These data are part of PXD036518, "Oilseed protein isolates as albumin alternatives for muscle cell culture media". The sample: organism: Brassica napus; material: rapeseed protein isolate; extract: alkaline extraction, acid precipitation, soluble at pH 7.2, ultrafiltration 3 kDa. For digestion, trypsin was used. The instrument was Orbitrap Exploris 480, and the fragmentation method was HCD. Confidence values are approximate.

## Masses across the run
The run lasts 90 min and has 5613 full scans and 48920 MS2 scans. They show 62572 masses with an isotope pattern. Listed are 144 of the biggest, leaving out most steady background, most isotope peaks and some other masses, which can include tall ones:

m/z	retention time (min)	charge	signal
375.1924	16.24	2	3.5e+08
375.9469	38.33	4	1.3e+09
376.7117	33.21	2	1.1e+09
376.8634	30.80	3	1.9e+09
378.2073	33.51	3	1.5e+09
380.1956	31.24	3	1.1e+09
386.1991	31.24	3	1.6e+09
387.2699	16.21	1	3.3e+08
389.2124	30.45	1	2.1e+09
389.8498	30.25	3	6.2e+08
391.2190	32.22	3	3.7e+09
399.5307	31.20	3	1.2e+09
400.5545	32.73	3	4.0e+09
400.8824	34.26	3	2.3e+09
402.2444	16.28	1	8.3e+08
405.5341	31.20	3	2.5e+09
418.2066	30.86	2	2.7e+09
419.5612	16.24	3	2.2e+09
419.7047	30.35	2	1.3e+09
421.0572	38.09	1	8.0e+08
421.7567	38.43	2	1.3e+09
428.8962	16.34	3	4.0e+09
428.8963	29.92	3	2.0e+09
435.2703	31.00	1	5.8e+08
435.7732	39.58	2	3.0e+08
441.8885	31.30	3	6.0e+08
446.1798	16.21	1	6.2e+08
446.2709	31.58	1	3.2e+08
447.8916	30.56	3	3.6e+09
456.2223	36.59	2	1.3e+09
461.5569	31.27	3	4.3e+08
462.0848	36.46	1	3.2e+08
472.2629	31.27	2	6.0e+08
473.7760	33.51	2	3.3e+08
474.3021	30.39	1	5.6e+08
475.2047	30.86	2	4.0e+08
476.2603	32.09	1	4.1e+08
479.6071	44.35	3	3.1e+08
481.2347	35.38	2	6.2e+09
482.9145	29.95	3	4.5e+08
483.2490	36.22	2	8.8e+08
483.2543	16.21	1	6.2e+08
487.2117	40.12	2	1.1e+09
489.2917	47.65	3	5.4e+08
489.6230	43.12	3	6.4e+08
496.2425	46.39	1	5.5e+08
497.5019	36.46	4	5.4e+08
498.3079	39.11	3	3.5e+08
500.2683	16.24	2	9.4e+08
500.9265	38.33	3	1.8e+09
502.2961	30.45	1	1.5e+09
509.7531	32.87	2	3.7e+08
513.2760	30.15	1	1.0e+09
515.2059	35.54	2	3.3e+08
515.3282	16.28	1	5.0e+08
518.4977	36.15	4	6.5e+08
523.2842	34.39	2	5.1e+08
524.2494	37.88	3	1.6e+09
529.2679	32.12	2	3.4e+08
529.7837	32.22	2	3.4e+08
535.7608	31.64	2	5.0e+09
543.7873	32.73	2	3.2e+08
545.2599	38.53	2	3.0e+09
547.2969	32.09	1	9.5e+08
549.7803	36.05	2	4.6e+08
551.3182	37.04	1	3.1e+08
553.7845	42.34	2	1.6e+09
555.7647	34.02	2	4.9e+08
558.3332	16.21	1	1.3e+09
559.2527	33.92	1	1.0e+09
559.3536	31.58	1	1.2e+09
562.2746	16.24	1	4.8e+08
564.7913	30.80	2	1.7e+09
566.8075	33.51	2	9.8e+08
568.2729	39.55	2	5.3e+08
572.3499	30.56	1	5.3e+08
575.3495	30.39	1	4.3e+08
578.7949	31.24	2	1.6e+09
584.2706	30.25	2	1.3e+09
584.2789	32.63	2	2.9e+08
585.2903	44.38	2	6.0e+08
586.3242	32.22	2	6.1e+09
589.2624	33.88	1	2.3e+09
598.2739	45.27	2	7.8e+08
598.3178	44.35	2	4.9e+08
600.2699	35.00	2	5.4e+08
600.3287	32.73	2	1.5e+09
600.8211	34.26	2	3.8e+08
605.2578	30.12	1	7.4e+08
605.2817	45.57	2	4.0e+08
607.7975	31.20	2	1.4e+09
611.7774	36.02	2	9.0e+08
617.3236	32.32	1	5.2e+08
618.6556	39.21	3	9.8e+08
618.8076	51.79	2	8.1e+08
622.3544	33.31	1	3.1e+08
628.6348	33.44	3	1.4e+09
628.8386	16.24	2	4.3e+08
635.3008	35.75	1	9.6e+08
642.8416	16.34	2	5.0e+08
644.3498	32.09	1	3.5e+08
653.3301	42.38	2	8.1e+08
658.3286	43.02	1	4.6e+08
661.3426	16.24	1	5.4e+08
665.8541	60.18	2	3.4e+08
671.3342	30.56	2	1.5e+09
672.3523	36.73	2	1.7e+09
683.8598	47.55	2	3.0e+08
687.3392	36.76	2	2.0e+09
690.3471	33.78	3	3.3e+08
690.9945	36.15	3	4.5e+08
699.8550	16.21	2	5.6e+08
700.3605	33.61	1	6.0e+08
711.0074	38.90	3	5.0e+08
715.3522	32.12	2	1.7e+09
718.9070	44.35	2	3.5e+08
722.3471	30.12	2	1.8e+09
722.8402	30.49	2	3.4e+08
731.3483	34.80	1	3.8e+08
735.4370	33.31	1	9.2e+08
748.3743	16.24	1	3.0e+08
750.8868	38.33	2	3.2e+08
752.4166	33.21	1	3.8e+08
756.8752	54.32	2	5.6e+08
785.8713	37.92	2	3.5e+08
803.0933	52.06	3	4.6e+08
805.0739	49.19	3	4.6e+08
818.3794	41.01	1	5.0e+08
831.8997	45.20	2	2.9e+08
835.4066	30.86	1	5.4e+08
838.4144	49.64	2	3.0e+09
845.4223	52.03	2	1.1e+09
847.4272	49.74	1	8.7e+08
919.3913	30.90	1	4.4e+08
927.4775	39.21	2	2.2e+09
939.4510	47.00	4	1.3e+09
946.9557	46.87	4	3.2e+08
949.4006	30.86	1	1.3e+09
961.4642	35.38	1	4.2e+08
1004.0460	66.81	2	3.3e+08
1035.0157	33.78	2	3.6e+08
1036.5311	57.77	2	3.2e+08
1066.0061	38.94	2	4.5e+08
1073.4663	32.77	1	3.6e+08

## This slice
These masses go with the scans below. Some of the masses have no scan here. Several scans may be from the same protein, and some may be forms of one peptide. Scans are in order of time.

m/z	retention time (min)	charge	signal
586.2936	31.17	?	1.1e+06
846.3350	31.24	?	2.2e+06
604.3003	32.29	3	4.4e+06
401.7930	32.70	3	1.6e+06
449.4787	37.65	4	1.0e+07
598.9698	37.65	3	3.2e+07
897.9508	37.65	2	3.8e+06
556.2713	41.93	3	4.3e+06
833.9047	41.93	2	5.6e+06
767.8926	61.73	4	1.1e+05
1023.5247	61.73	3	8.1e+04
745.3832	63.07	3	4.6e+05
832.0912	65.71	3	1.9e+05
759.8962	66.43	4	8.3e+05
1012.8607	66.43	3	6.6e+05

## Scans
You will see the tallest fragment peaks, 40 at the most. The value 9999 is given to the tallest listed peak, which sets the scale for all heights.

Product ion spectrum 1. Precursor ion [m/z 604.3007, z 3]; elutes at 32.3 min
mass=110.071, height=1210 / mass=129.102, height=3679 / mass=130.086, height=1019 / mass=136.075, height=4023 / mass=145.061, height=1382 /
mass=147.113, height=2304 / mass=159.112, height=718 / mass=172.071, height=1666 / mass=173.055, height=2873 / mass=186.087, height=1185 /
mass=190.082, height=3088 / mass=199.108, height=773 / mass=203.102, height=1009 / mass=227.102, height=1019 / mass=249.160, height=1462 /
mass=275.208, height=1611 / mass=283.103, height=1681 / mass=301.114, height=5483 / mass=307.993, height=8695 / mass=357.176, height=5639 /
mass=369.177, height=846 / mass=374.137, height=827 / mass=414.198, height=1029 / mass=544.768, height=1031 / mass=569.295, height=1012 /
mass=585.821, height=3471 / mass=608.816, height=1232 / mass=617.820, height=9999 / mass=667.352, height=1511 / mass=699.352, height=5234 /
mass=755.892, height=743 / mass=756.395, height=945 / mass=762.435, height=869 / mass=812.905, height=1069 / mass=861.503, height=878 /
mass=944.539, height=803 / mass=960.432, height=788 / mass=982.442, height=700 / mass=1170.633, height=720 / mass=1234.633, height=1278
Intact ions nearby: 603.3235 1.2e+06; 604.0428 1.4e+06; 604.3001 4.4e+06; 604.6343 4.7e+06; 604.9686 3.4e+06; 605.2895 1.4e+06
Explained peaks:
- y1 +K, 147.113
- y2 +K, 275.208
- y6, 762.435
- y7 +V, 861.503
- y9²⁺ +EM[Oxidation], 569.295
- y10 +P, 1234.633
- y10²⁺, 617.820
- y11²⁺ +Y, 699.352
- y12²⁺ +L, 755.892
- b2 +DG, 173.055
- b3 +Q, 301.114
- b4 +L, 414.198
- y1-H2O, 129.102
- y1-NH3, 130.086
- y8-CH4SO, 944.539
- y10-CH4SO, 1170.633
- y10-CH4SO²⁺, 585.821
- y10-H2O²⁺, 608.816
- y11-CH4SO²⁺, 667.352
- b3-H2O, 283.103
- a2, 145.061
- internal GQ, 186.087
- internal PE-CO, 199.108
- internal PE, 227.102
- internal PEM[Oxidation], 374.137
- immonium Y, 136.075
- y12²⁺+i, 756.395
Candidate: DGQLYPEM[Oxidation]VKETEKK (almost certain, 99%)

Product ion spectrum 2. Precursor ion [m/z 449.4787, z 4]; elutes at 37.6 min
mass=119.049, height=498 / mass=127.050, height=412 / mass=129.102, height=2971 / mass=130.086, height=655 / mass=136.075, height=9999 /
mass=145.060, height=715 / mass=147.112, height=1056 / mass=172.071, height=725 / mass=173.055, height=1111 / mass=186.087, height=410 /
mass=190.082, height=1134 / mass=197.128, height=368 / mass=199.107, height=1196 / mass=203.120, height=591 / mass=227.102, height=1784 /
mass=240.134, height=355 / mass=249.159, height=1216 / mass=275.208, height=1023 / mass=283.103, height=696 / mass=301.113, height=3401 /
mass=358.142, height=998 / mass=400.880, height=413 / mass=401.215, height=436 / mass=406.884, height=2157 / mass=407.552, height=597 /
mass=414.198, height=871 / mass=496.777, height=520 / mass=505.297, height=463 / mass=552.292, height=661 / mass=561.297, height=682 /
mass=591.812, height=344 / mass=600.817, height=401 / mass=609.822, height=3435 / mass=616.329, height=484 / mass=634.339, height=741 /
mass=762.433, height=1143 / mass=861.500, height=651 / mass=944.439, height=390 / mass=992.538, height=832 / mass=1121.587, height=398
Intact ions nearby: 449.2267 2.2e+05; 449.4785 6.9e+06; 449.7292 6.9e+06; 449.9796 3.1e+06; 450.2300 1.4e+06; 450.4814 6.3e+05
Against scan 1, the neutral mass is about 15.99 Da lighter. Shared peaks include that scan's b2, b3, b4, y1, y2, y6 and y7. Moved by the same mass, divided by the ion's charge: that scan's y9²⁺ to 561.297, y10²⁺ to 609.822.
Explained peaks:
- y1 +K, 147.112
- y2 +K, 275.208
- y4 +TE, 505.297
- y5 +E, 634.339
- y6 +K, 762.433
- y7 +V, 861.500
- y8 +M, 992.538
- y8²⁺, 496.777
- y9 +E, 1121.587
- y9²⁺, 561.297
- y10²⁺ +P, 609.822
- y10³⁺, 406.884
- b2 +DG, 173.055
- b3 +Q, 301.113
- b4 +L, 414.198
- y1-H2O, 129.102
- y1-NH3, 130.086
- y5-H2O, 616.329
- y9-H2O²⁺, 552.292
- y10-H2O²⁺, 600.817
- b3-H2O, 283.103
- a2, 145.060
- internal GQ, 186.087
- internal PE-CO, 199.107
- internal PE, 227.102
- internal PEM, 358.142
- immonium Y, 136.075
Candidate: DGQLYPEMVKETEKK (almost certain, 99%)

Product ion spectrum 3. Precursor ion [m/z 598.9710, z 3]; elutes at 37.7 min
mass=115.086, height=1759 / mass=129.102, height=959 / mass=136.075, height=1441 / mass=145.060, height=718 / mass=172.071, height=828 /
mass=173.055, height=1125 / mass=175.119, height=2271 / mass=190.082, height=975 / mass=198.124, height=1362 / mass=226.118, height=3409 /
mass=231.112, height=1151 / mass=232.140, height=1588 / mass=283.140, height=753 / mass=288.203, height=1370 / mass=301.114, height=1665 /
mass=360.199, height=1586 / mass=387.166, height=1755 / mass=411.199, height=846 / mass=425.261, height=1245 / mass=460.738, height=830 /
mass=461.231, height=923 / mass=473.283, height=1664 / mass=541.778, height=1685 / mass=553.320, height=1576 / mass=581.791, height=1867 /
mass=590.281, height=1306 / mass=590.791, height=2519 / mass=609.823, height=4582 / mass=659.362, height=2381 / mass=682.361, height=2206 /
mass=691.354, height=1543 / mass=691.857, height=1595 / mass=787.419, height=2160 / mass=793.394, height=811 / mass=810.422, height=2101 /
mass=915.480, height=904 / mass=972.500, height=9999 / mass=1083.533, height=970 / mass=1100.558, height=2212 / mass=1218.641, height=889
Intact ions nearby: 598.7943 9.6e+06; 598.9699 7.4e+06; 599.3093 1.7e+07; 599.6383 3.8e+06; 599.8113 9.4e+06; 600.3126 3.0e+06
Same neutral mass as scan 2, in a different charge state and at about the same time. Recurring here: that scan's b2, b3 and y10²⁺.
Explained peaks:
- y10, 1218.641
- y10²⁺, 609.823
- y11²⁺ +Y, 691.354
- b2 +DG, 173.055
- b3 +Q, 301.114
- y1-H2O, 129.102
- a2, 145.060
- immonium Y, 136.075
- y11²⁺+i, 691.857
Candidate: DGQLYPEMVKETEKK (highly likely, 90%)

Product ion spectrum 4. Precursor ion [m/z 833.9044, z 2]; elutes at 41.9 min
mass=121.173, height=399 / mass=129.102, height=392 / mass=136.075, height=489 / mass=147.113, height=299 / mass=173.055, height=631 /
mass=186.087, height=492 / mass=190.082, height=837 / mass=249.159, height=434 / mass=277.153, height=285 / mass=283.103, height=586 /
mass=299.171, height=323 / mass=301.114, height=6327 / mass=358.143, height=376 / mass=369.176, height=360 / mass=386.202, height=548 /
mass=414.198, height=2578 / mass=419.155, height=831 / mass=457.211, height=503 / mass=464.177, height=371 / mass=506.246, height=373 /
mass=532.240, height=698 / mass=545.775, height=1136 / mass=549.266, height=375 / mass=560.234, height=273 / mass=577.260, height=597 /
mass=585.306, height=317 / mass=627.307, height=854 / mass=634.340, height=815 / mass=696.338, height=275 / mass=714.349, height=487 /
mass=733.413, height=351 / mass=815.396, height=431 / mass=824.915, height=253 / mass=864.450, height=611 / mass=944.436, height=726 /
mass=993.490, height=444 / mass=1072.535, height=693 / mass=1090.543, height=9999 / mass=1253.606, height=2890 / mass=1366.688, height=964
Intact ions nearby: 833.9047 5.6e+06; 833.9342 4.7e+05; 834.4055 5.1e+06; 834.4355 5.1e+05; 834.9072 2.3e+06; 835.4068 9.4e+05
Compared with scan 2, the neutral mass is about 128.09 Da lighter. Shared peaks include that scan's b2, b3, b4 and y1. Shifted by that mass: that scan's y5 to 506.246 (y4 here), y6 to 634.340 (y5 here), y7 to 733.413 (y6 here), y8 to 864.450 (y7 here), y9 to 993.490 (y8 here).
Explained peaks:
- y1 +K, 147.113
- y4 +ETE, 506.246
- y5 +K, 634.340
- y6 +V, 733.413
- y7 +M, 864.450
- y8 +E, 993.490
- y9 +P, 1090.543
- y9²⁺, 545.775
- y10 +Y, 1253.606
- y10²⁺, 627.307
- y11 +L, 1366.688
- b2 +DG, 173.055
- b3 +Q, 301.114
- b4 +L, 414.198
- b5 +Y, 577.260
- y1-H2O, 129.102
- y9-H2O, 1072.535
- b3-H2O, 283.103
- b5-NH3, 560.234
- a4, 386.202
- a5, 549.266
- internal GQ, 186.087
- internal LY-CO, 249.159
- internal LY, 277.153
- internal GQL, 299.171
- internal PEM, 358.143
- internal PEMV, 457.211
- internal PEMVK, 585.306
- internal PEMVKE, 714.349
- immonium Y, 136.075
Candidate: DGQLYPEMVKETEK (almost certain, 99%)

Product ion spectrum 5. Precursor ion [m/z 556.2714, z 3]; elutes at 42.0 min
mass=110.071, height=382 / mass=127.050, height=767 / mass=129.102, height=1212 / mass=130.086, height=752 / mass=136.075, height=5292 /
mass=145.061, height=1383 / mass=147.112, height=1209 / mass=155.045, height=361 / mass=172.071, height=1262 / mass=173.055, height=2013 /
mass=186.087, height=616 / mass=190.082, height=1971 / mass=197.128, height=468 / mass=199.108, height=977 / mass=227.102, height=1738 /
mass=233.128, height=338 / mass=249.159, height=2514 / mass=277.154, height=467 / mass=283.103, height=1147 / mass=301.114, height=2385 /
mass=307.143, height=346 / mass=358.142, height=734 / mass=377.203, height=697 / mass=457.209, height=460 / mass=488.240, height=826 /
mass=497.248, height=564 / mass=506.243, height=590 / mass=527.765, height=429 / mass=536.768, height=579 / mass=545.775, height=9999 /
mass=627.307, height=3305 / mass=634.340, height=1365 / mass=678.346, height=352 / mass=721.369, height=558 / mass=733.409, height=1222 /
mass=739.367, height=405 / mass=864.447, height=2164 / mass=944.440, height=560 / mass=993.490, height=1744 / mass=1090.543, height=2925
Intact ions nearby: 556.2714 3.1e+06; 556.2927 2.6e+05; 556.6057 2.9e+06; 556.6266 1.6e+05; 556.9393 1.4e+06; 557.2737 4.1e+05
Same neutral mass as scan 4, at another charge and at about the same time. The peaks in common include scan 4's y4, y5, y6, y7, y8, y9, y9²⁺ and y10²⁺.
Explained peaks:
- y1 +K, 147.112
- y3 +TE, 377.203
- y4 +E, 506.243
- y5 +K, 634.340
- y6 +V, 733.409
- y7 +M, 864.447
- y8 +E, 993.490
- y8²⁺, 497.248
- y9 +P, 1090.543
- y9²⁺, 545.775
- y10²⁺ +Y, 627.307
- b2 +DG, 173.055
- b3 +Q, 301.114
- y1-H2O, 129.102
- y1-NH3, 130.086
- y9-H2O²⁺, 536.768
- y12-NH3²⁺, 739.367
- b2-H2O, 155.045
- b3-H2O, 283.103
- a2, 145.061
- internal GQ, 186.087
- internal PE-CO, 199.108
- internal PE, 227.102
- internal LY-CO, 249.159
- internal LY, 277.154
- internal PEM, 358.142
- internal PEMV, 457.209
- immonium Y, 136.075
Candidate: DGQLYPEMVKETEK (almost certain, 99%)

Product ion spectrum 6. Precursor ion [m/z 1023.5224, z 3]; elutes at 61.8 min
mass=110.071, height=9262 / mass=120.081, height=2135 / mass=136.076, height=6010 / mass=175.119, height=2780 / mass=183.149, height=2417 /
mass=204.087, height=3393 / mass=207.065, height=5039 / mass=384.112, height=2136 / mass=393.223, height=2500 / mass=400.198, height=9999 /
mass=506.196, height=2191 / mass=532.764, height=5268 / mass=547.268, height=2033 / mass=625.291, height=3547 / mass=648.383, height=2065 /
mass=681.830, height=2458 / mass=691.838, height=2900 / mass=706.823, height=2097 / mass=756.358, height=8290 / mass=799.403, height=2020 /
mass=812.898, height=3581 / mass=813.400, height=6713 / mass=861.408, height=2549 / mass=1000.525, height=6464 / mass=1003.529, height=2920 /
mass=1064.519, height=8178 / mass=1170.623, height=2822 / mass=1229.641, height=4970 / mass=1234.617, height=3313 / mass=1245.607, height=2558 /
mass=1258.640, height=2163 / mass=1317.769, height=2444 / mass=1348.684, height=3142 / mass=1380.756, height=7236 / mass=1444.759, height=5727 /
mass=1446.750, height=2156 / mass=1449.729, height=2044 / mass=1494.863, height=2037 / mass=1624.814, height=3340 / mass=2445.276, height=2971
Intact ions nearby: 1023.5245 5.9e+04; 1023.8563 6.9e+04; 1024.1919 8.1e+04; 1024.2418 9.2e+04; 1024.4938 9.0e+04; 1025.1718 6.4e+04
Explained peaks:
- y1 +R, 175.119
- y9, 1064.519
- y9²⁺, 532.764
- y11 +GL, 1234.617
- y13 +PI, 1444.759
- b3 +VYH, 400.198
- b4 +F, 547.268
- b6 +WQ, 861.408
- b10, 1245.607
- b11²⁺ +H, 691.838
- b12²⁺ +E, 756.358
- b13²⁺ +L, 812.898
- y9-CH4SO, 1000.525
- y11-CH4SO, 1170.623
- immonium H, 110.071
- immonium F, 120.081
- immonium Y, 136.076
- b13²⁺+i, 813.400
Candidate: VYHFWQVDLGHELPIGLPNIM[Oxidation]M[Oxidation]AVTR (highly likely, 90%)

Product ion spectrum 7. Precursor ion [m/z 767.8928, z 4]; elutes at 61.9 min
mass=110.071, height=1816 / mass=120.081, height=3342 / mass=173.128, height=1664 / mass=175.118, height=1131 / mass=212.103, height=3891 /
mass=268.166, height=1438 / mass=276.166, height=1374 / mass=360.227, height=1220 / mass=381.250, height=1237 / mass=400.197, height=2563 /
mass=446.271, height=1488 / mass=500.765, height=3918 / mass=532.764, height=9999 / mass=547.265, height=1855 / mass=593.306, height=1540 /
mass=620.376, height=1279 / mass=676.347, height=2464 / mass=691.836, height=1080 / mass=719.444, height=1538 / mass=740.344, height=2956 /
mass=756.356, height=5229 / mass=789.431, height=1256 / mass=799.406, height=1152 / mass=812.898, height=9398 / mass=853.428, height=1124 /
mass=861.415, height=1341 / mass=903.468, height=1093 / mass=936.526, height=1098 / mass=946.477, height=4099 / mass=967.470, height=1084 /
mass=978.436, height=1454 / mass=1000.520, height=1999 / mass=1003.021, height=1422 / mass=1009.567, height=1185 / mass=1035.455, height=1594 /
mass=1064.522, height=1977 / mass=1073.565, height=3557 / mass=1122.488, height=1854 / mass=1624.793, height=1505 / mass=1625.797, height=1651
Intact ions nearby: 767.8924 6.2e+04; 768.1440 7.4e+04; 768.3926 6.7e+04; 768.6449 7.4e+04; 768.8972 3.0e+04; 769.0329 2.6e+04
Same neutral mass as scan 6, at another charge and at about the same time. Recurring here: scan 6's b3, b4, b11²⁺, b12²⁺, b13²⁺, y1, y9 and y9²⁺.
Explained peaks:
- y1 +R, 175.118
- y2 +T, 276.166
- y4 +AV, 446.271
- y5 +M[Oxidation], 593.306
- y6 +M[Oxidation], 740.344
- y7 +I, 853.428
- y8 +N, 967.470
- y9 +P, 1064.522
- y9²⁺, 532.764
- b3 +VYH, 400.197
- b4 +F, 547.265
- b11²⁺, 691.836
- b12²⁺ +E, 756.356
- b13 +L, 1624.793
- b13²⁺, 812.898
- b16²⁺ +PIG, 946.477
- b17²⁺ +L, 1003.021
- y6-CH4SO, 676.347
- y7-CH4SO, 789.431
- y9-CH4SO, 1000.520
- y9-CH4SO²⁺, 500.765
- y16-H2O²⁺, 903.468
- internal PN, 212.103
- internal PIG, 268.166
- internal LPIG, 381.250
- immonium H, 110.071
- immonium F, 120.081
- b13+i, 1625.797
Candidate: VYHFWQVDLGHELPIGLPNIM[Oxidation]M[Oxidation]AVTR (almost certain, 99%)

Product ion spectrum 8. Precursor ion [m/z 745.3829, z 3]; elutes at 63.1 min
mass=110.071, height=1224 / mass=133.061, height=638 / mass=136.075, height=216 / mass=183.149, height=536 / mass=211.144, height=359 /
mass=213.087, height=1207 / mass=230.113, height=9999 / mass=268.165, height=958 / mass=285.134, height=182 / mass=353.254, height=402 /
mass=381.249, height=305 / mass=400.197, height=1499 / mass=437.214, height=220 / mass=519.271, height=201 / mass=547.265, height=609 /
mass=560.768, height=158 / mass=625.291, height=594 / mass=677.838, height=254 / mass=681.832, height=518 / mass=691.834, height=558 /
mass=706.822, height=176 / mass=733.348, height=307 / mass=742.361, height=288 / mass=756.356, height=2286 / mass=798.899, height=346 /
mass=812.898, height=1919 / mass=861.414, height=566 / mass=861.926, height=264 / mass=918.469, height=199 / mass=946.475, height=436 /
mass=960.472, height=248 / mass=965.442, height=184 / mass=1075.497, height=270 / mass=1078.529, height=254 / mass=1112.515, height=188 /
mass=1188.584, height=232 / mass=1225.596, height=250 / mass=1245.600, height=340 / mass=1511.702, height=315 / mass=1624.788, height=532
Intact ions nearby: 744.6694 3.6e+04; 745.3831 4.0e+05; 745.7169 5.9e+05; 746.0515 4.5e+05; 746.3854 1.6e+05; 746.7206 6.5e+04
Relative to scan 7, the neutral mass is about 834.42 Da lighter. The peaks in common include that scan's b3, b4, b11²⁺, b12²⁺, b13, b13²⁺ and b16²⁺. Shifted by that mass: that scan's y9 to 230.113 (y2 here).
Explained peaks:
- y1 +N, 133.061
- y2 +P, 230.113
- b3 +VYH, 400.197
- b4 +F, 547.265
- b5 +W, 733.348
- b7 +QV, 960.472
- b8 +D, 1075.497
- b9 +L, 1188.584
- b10 +G, 1245.600
- b11²⁺ +H, 691.834
- b12 +E, 1511.702
- b12²⁺, 756.356
- b13 +L, 1624.788
- b13²⁺, 812.898
- b16²⁺ +PIG, 946.475
- y2-NH3, 213.087
- a4, 519.271
- internal LP-CO, 183.149
- internal LP, 211.144
- internal PIG, 268.165
- internal HF, 285.134
- internal LPIG, 381.249
- internal LGHE, 437.214
- immonium H, 110.071
- immonium Y, 136.075
Candidate: VYHFWQVDLGHELPIGLPN (almost certain, 99%)

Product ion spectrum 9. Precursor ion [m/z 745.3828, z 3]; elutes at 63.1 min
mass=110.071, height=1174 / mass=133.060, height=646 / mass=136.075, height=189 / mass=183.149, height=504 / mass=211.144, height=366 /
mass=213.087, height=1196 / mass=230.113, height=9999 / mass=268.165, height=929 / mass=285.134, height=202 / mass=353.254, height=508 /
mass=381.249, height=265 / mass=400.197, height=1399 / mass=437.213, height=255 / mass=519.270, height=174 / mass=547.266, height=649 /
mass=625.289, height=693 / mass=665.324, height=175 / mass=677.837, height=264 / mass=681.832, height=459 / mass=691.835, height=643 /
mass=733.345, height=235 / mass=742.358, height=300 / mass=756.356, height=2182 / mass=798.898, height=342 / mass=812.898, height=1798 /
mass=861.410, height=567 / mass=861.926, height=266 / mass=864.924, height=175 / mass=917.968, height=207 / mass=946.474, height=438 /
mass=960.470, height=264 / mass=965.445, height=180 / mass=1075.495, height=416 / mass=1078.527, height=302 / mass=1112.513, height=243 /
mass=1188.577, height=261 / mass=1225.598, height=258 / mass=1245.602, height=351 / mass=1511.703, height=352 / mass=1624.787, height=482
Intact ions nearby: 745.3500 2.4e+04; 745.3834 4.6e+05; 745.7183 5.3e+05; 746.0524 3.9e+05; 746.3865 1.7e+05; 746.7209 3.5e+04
Same precursor as scan 8 and at about the same time. Shared peaks include scan 8's b11²⁺, b12, b12²⁺, b13, b13²⁺, b16²⁺, y1 and y2.
Explained peaks:
- y1 +N, 133.060
- y2 +P, 230.113
- b3 +VYH, 400.197
- b4 +F, 547.266
- b5 +W, 733.345
- b6 +Q, 861.410
- b7 +V, 960.470
- b8 +D, 1075.495
- b9 +L, 1188.577
- b10 +G, 1245.602
- b11²⁺ +H, 691.835
- b12 +E, 1511.703
- b12²⁺, 756.356
- b13 +L, 1624.787
- b13²⁺, 812.898
- b15²⁺ +PI, 917.968
- b16²⁺ +G, 946.474
- y2-NH3, 213.087
- a4, 519.270
- internal LP-CO, 183.149
- internal LP, 211.144
- internal PIG, 268.165
- internal HF, 285.134
- internal LPIG, 381.249
- internal LGHE, 437.213
- immonium H, 110.071
- immonium Y, 136.075
Candidate: VYHFWQVDLGHELPIGLPN (almost certain, 99%)

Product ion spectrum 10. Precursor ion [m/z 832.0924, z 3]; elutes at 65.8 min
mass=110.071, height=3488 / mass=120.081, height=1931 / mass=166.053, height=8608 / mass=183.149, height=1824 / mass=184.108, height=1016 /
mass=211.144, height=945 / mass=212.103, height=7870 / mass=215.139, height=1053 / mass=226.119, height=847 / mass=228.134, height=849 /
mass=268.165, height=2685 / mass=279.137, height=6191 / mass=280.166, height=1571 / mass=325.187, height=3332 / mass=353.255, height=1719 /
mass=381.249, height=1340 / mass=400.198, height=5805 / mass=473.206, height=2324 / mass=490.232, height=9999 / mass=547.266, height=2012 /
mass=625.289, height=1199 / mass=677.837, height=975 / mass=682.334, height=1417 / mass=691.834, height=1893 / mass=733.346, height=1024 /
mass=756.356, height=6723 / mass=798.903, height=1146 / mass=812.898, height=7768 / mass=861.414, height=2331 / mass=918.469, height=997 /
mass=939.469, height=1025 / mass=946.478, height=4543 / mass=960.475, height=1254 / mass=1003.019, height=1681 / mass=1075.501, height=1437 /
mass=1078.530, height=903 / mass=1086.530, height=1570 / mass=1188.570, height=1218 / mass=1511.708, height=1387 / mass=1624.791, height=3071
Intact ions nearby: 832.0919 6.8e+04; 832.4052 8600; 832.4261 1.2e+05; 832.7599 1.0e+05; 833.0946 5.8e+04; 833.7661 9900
Compared with scan 7, the neutral mass is about 574.29 Da lighter. Recurring here: scan 7's b3, b4, b11²⁺, b12²⁺, b13, b13²⁺, b16²⁺ and b17²⁺. Moved by the same mass: that scan's y6 to 166.053 (y1 here), y7 to 279.137 (y2 here), y9 to 490.232 (y4 here).
Explained peaks:
- y1 +M[Oxidation], 166.053
- y2 +I, 279.137
- y4 +PN, 490.232
- b3 +VYH, 400.198
- b4 +F, 547.266
- b5 +W, 733.346
- b7 +QV, 960.475
- b8 +D, 1075.501
- b11²⁺ +LGH, 691.834
- b12 +E, 1511.708
- b12²⁺, 756.356
- b13 +L, 1624.791
- b13²⁺, 812.898
- b16²⁺ +PIG, 946.478
- b17²⁺ +L, 1003.019
- y2-CH4SO, 215.139
- y4-NH3, 473.206
- internal LP-CO, 183.149
- internal PN-CO, 184.108
- internal LP, 211.144
- internal PN, 212.103
- internal QV, 228.134
- internal PIG, 268.165
- internal LPN, 325.187
- internal LPIG, 381.249
- immonium H, 110.071
- immonium F, 120.081
Candidate: VYHFWQVDLGHELPIGLPNIM[Oxidation] (almost certain, 99%)

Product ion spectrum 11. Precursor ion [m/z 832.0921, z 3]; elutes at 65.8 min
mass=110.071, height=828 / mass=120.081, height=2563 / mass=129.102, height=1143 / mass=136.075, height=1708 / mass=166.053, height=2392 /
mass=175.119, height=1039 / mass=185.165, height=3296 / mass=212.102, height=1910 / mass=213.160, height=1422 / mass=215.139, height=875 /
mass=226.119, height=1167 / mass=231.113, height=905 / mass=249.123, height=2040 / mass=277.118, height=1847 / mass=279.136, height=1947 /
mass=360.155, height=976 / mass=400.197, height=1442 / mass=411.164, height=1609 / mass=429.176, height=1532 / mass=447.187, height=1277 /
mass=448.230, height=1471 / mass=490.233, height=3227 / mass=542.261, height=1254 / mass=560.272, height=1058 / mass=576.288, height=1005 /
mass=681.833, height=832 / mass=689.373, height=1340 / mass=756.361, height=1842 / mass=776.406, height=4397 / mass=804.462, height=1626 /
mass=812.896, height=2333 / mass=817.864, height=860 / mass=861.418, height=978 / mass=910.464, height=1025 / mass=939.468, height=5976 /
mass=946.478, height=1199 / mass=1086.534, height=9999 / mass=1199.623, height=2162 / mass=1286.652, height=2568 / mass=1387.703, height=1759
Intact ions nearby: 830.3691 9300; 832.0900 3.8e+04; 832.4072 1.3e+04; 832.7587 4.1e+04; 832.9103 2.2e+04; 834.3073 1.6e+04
The same precursor as scan 10 and at about the same time. Recurring here: that scan's b3, b12²⁺, b13²⁺, b16²⁺, y1, y2 and y4.
Explained peaks:
- y1 +M[Oxidation], 166.053
- y2 +I, 279.136
- y4 +PN, 490.233
- b3 +VYH, 400.197
- b12²⁺, 756.361
- b13²⁺ +L, 812.896
- b16²⁺ +PIG, 946.478
- y2-CH4SO, 215.139
- immonium H, 110.071
- immonium F, 120.081
- immonium Y, 136.075
Candidate: VYHFWQVDLGHELPIGLPNIM[Oxidation] (highly likely, 90%)

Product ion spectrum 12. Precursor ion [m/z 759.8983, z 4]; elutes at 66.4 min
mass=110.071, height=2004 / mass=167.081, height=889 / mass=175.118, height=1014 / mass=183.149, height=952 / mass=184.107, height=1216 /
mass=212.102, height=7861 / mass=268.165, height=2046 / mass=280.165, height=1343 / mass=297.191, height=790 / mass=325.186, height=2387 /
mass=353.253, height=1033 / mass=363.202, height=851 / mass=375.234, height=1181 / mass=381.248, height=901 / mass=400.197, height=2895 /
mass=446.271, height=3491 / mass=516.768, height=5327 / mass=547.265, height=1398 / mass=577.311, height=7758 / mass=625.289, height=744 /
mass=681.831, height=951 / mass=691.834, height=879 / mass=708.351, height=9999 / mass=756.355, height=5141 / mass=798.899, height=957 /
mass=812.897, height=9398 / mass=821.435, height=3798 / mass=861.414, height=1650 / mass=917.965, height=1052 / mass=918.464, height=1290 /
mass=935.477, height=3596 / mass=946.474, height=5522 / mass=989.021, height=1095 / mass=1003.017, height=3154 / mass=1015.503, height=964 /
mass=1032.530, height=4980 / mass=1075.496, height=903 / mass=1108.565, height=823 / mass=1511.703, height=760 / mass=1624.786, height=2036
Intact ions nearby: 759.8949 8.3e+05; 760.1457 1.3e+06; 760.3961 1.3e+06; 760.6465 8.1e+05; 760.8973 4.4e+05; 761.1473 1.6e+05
Relative to scan 7, this peptide measures about 31.98 Da lighter. Recurring here: scan 7's b11²⁺, b12²⁺, b13, b13²⁺, b16²⁺, b17²⁺, y1 and y4. Moved by the same mass, divided by the ion's charge: scan 7's y6 to 708.351, y7 to 821.435, y8 to 935.477, y9 to 1032.530, y9²⁺ to 516.768.
Explained peaks:
- y1 +R, 175.118
- y3 +VT, 375.234
- y4 +A, 446.271
- y5 +M, 577.311
- y6 +M, 708.351
- y7 +I, 821.435
- y8 +N, 935.477
- y9 +P, 1032.530
- y9²⁺, 516.768
- b3 +VYH, 400.197
- b4 +F, 547.265
- b8, 1075.496
- b11²⁺ +LGH, 691.834
- b12 +E, 1511.703
- b12²⁺, 756.355
- b13 +L, 1624.786
- b13²⁺, 812.897
- b15²⁺ +PI, 917.965
- b16²⁺ +G, 946.474
- b17²⁺ +L, 1003.017
- b19²⁺ +PN, 1108.565
- y9-NH3, 1015.503
- internal PN-CO, 184.107
- internal PN, 212.102
- internal PIG, 268.165
- internal LPN, 325.186
- internal LPIG, 381.248
- immonium H, 110.071
- b15²⁺+i, 918.464
Candidate: VYHFWQVDLGHELPIGLPNIMMAVTR (almost certain, 99%)

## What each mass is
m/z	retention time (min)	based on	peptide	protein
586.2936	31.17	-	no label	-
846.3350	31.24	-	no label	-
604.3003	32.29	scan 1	DGQLYPEM[Oxidation]VKETEKK	BnaC05g03600D protein (A0A078FAS4)
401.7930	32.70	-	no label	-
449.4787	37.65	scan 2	DGQLYPEMVKETEKK	BnaC05g03600D protein (A0A078FAS4)
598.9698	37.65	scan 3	DGQLYPEMVKETEKK	BnaC05g03600D protein (A0A078FAS4)
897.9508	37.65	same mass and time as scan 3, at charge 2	DGQLYPEMVKETEKK	BnaC05g03600D protein (A0A078FAS4)
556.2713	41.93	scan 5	DGQLYPEMVKETEK	BnaC05g03600D protein (A0A078FAS4)
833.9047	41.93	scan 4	DGQLYPEMVKETEK	BnaC05g03600D protein (A0A078FAS4)
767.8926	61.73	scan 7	VYHFWQVDLGHELPIGLPNIM[Oxidation]M[Oxidation]AVTR	BnaC05g03600D protein (A0A078FAS4)
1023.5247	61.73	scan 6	VYHFWQVDLGHELPIGLPNIM[Oxidation]M[Oxidation]AVTR	BnaC05g03600D protein (A0A078FAS4)
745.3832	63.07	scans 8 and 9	VYHFWQVDLGHELPIGLPN	BnaC05g03600D protein (A0A078FAS4)
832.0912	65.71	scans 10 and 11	VYHFWQVDLGHELPIGLPNIM[Oxidation]	BnaC05g03600D protein (A0A078FAS4)
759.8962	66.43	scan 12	VYHFWQVDLGHELPIGLPNIMMAVTR	BnaC05g03600D protein (A0A078FAS4)
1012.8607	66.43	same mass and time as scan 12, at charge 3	VYHFWQVDLGHELPIGLPNIMMAVTR	BnaC05g03600D protein (A0A078FAS4)

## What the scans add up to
- Scans 1, 2, 3, 4, 5, 6, 7, 8, 9, 10, 11 and 12: 5 peptides of BnaC05g03600D protein (BnaC05g03600D, A0A078FAS4). These scans cover residues 148-188 of its 241 residues.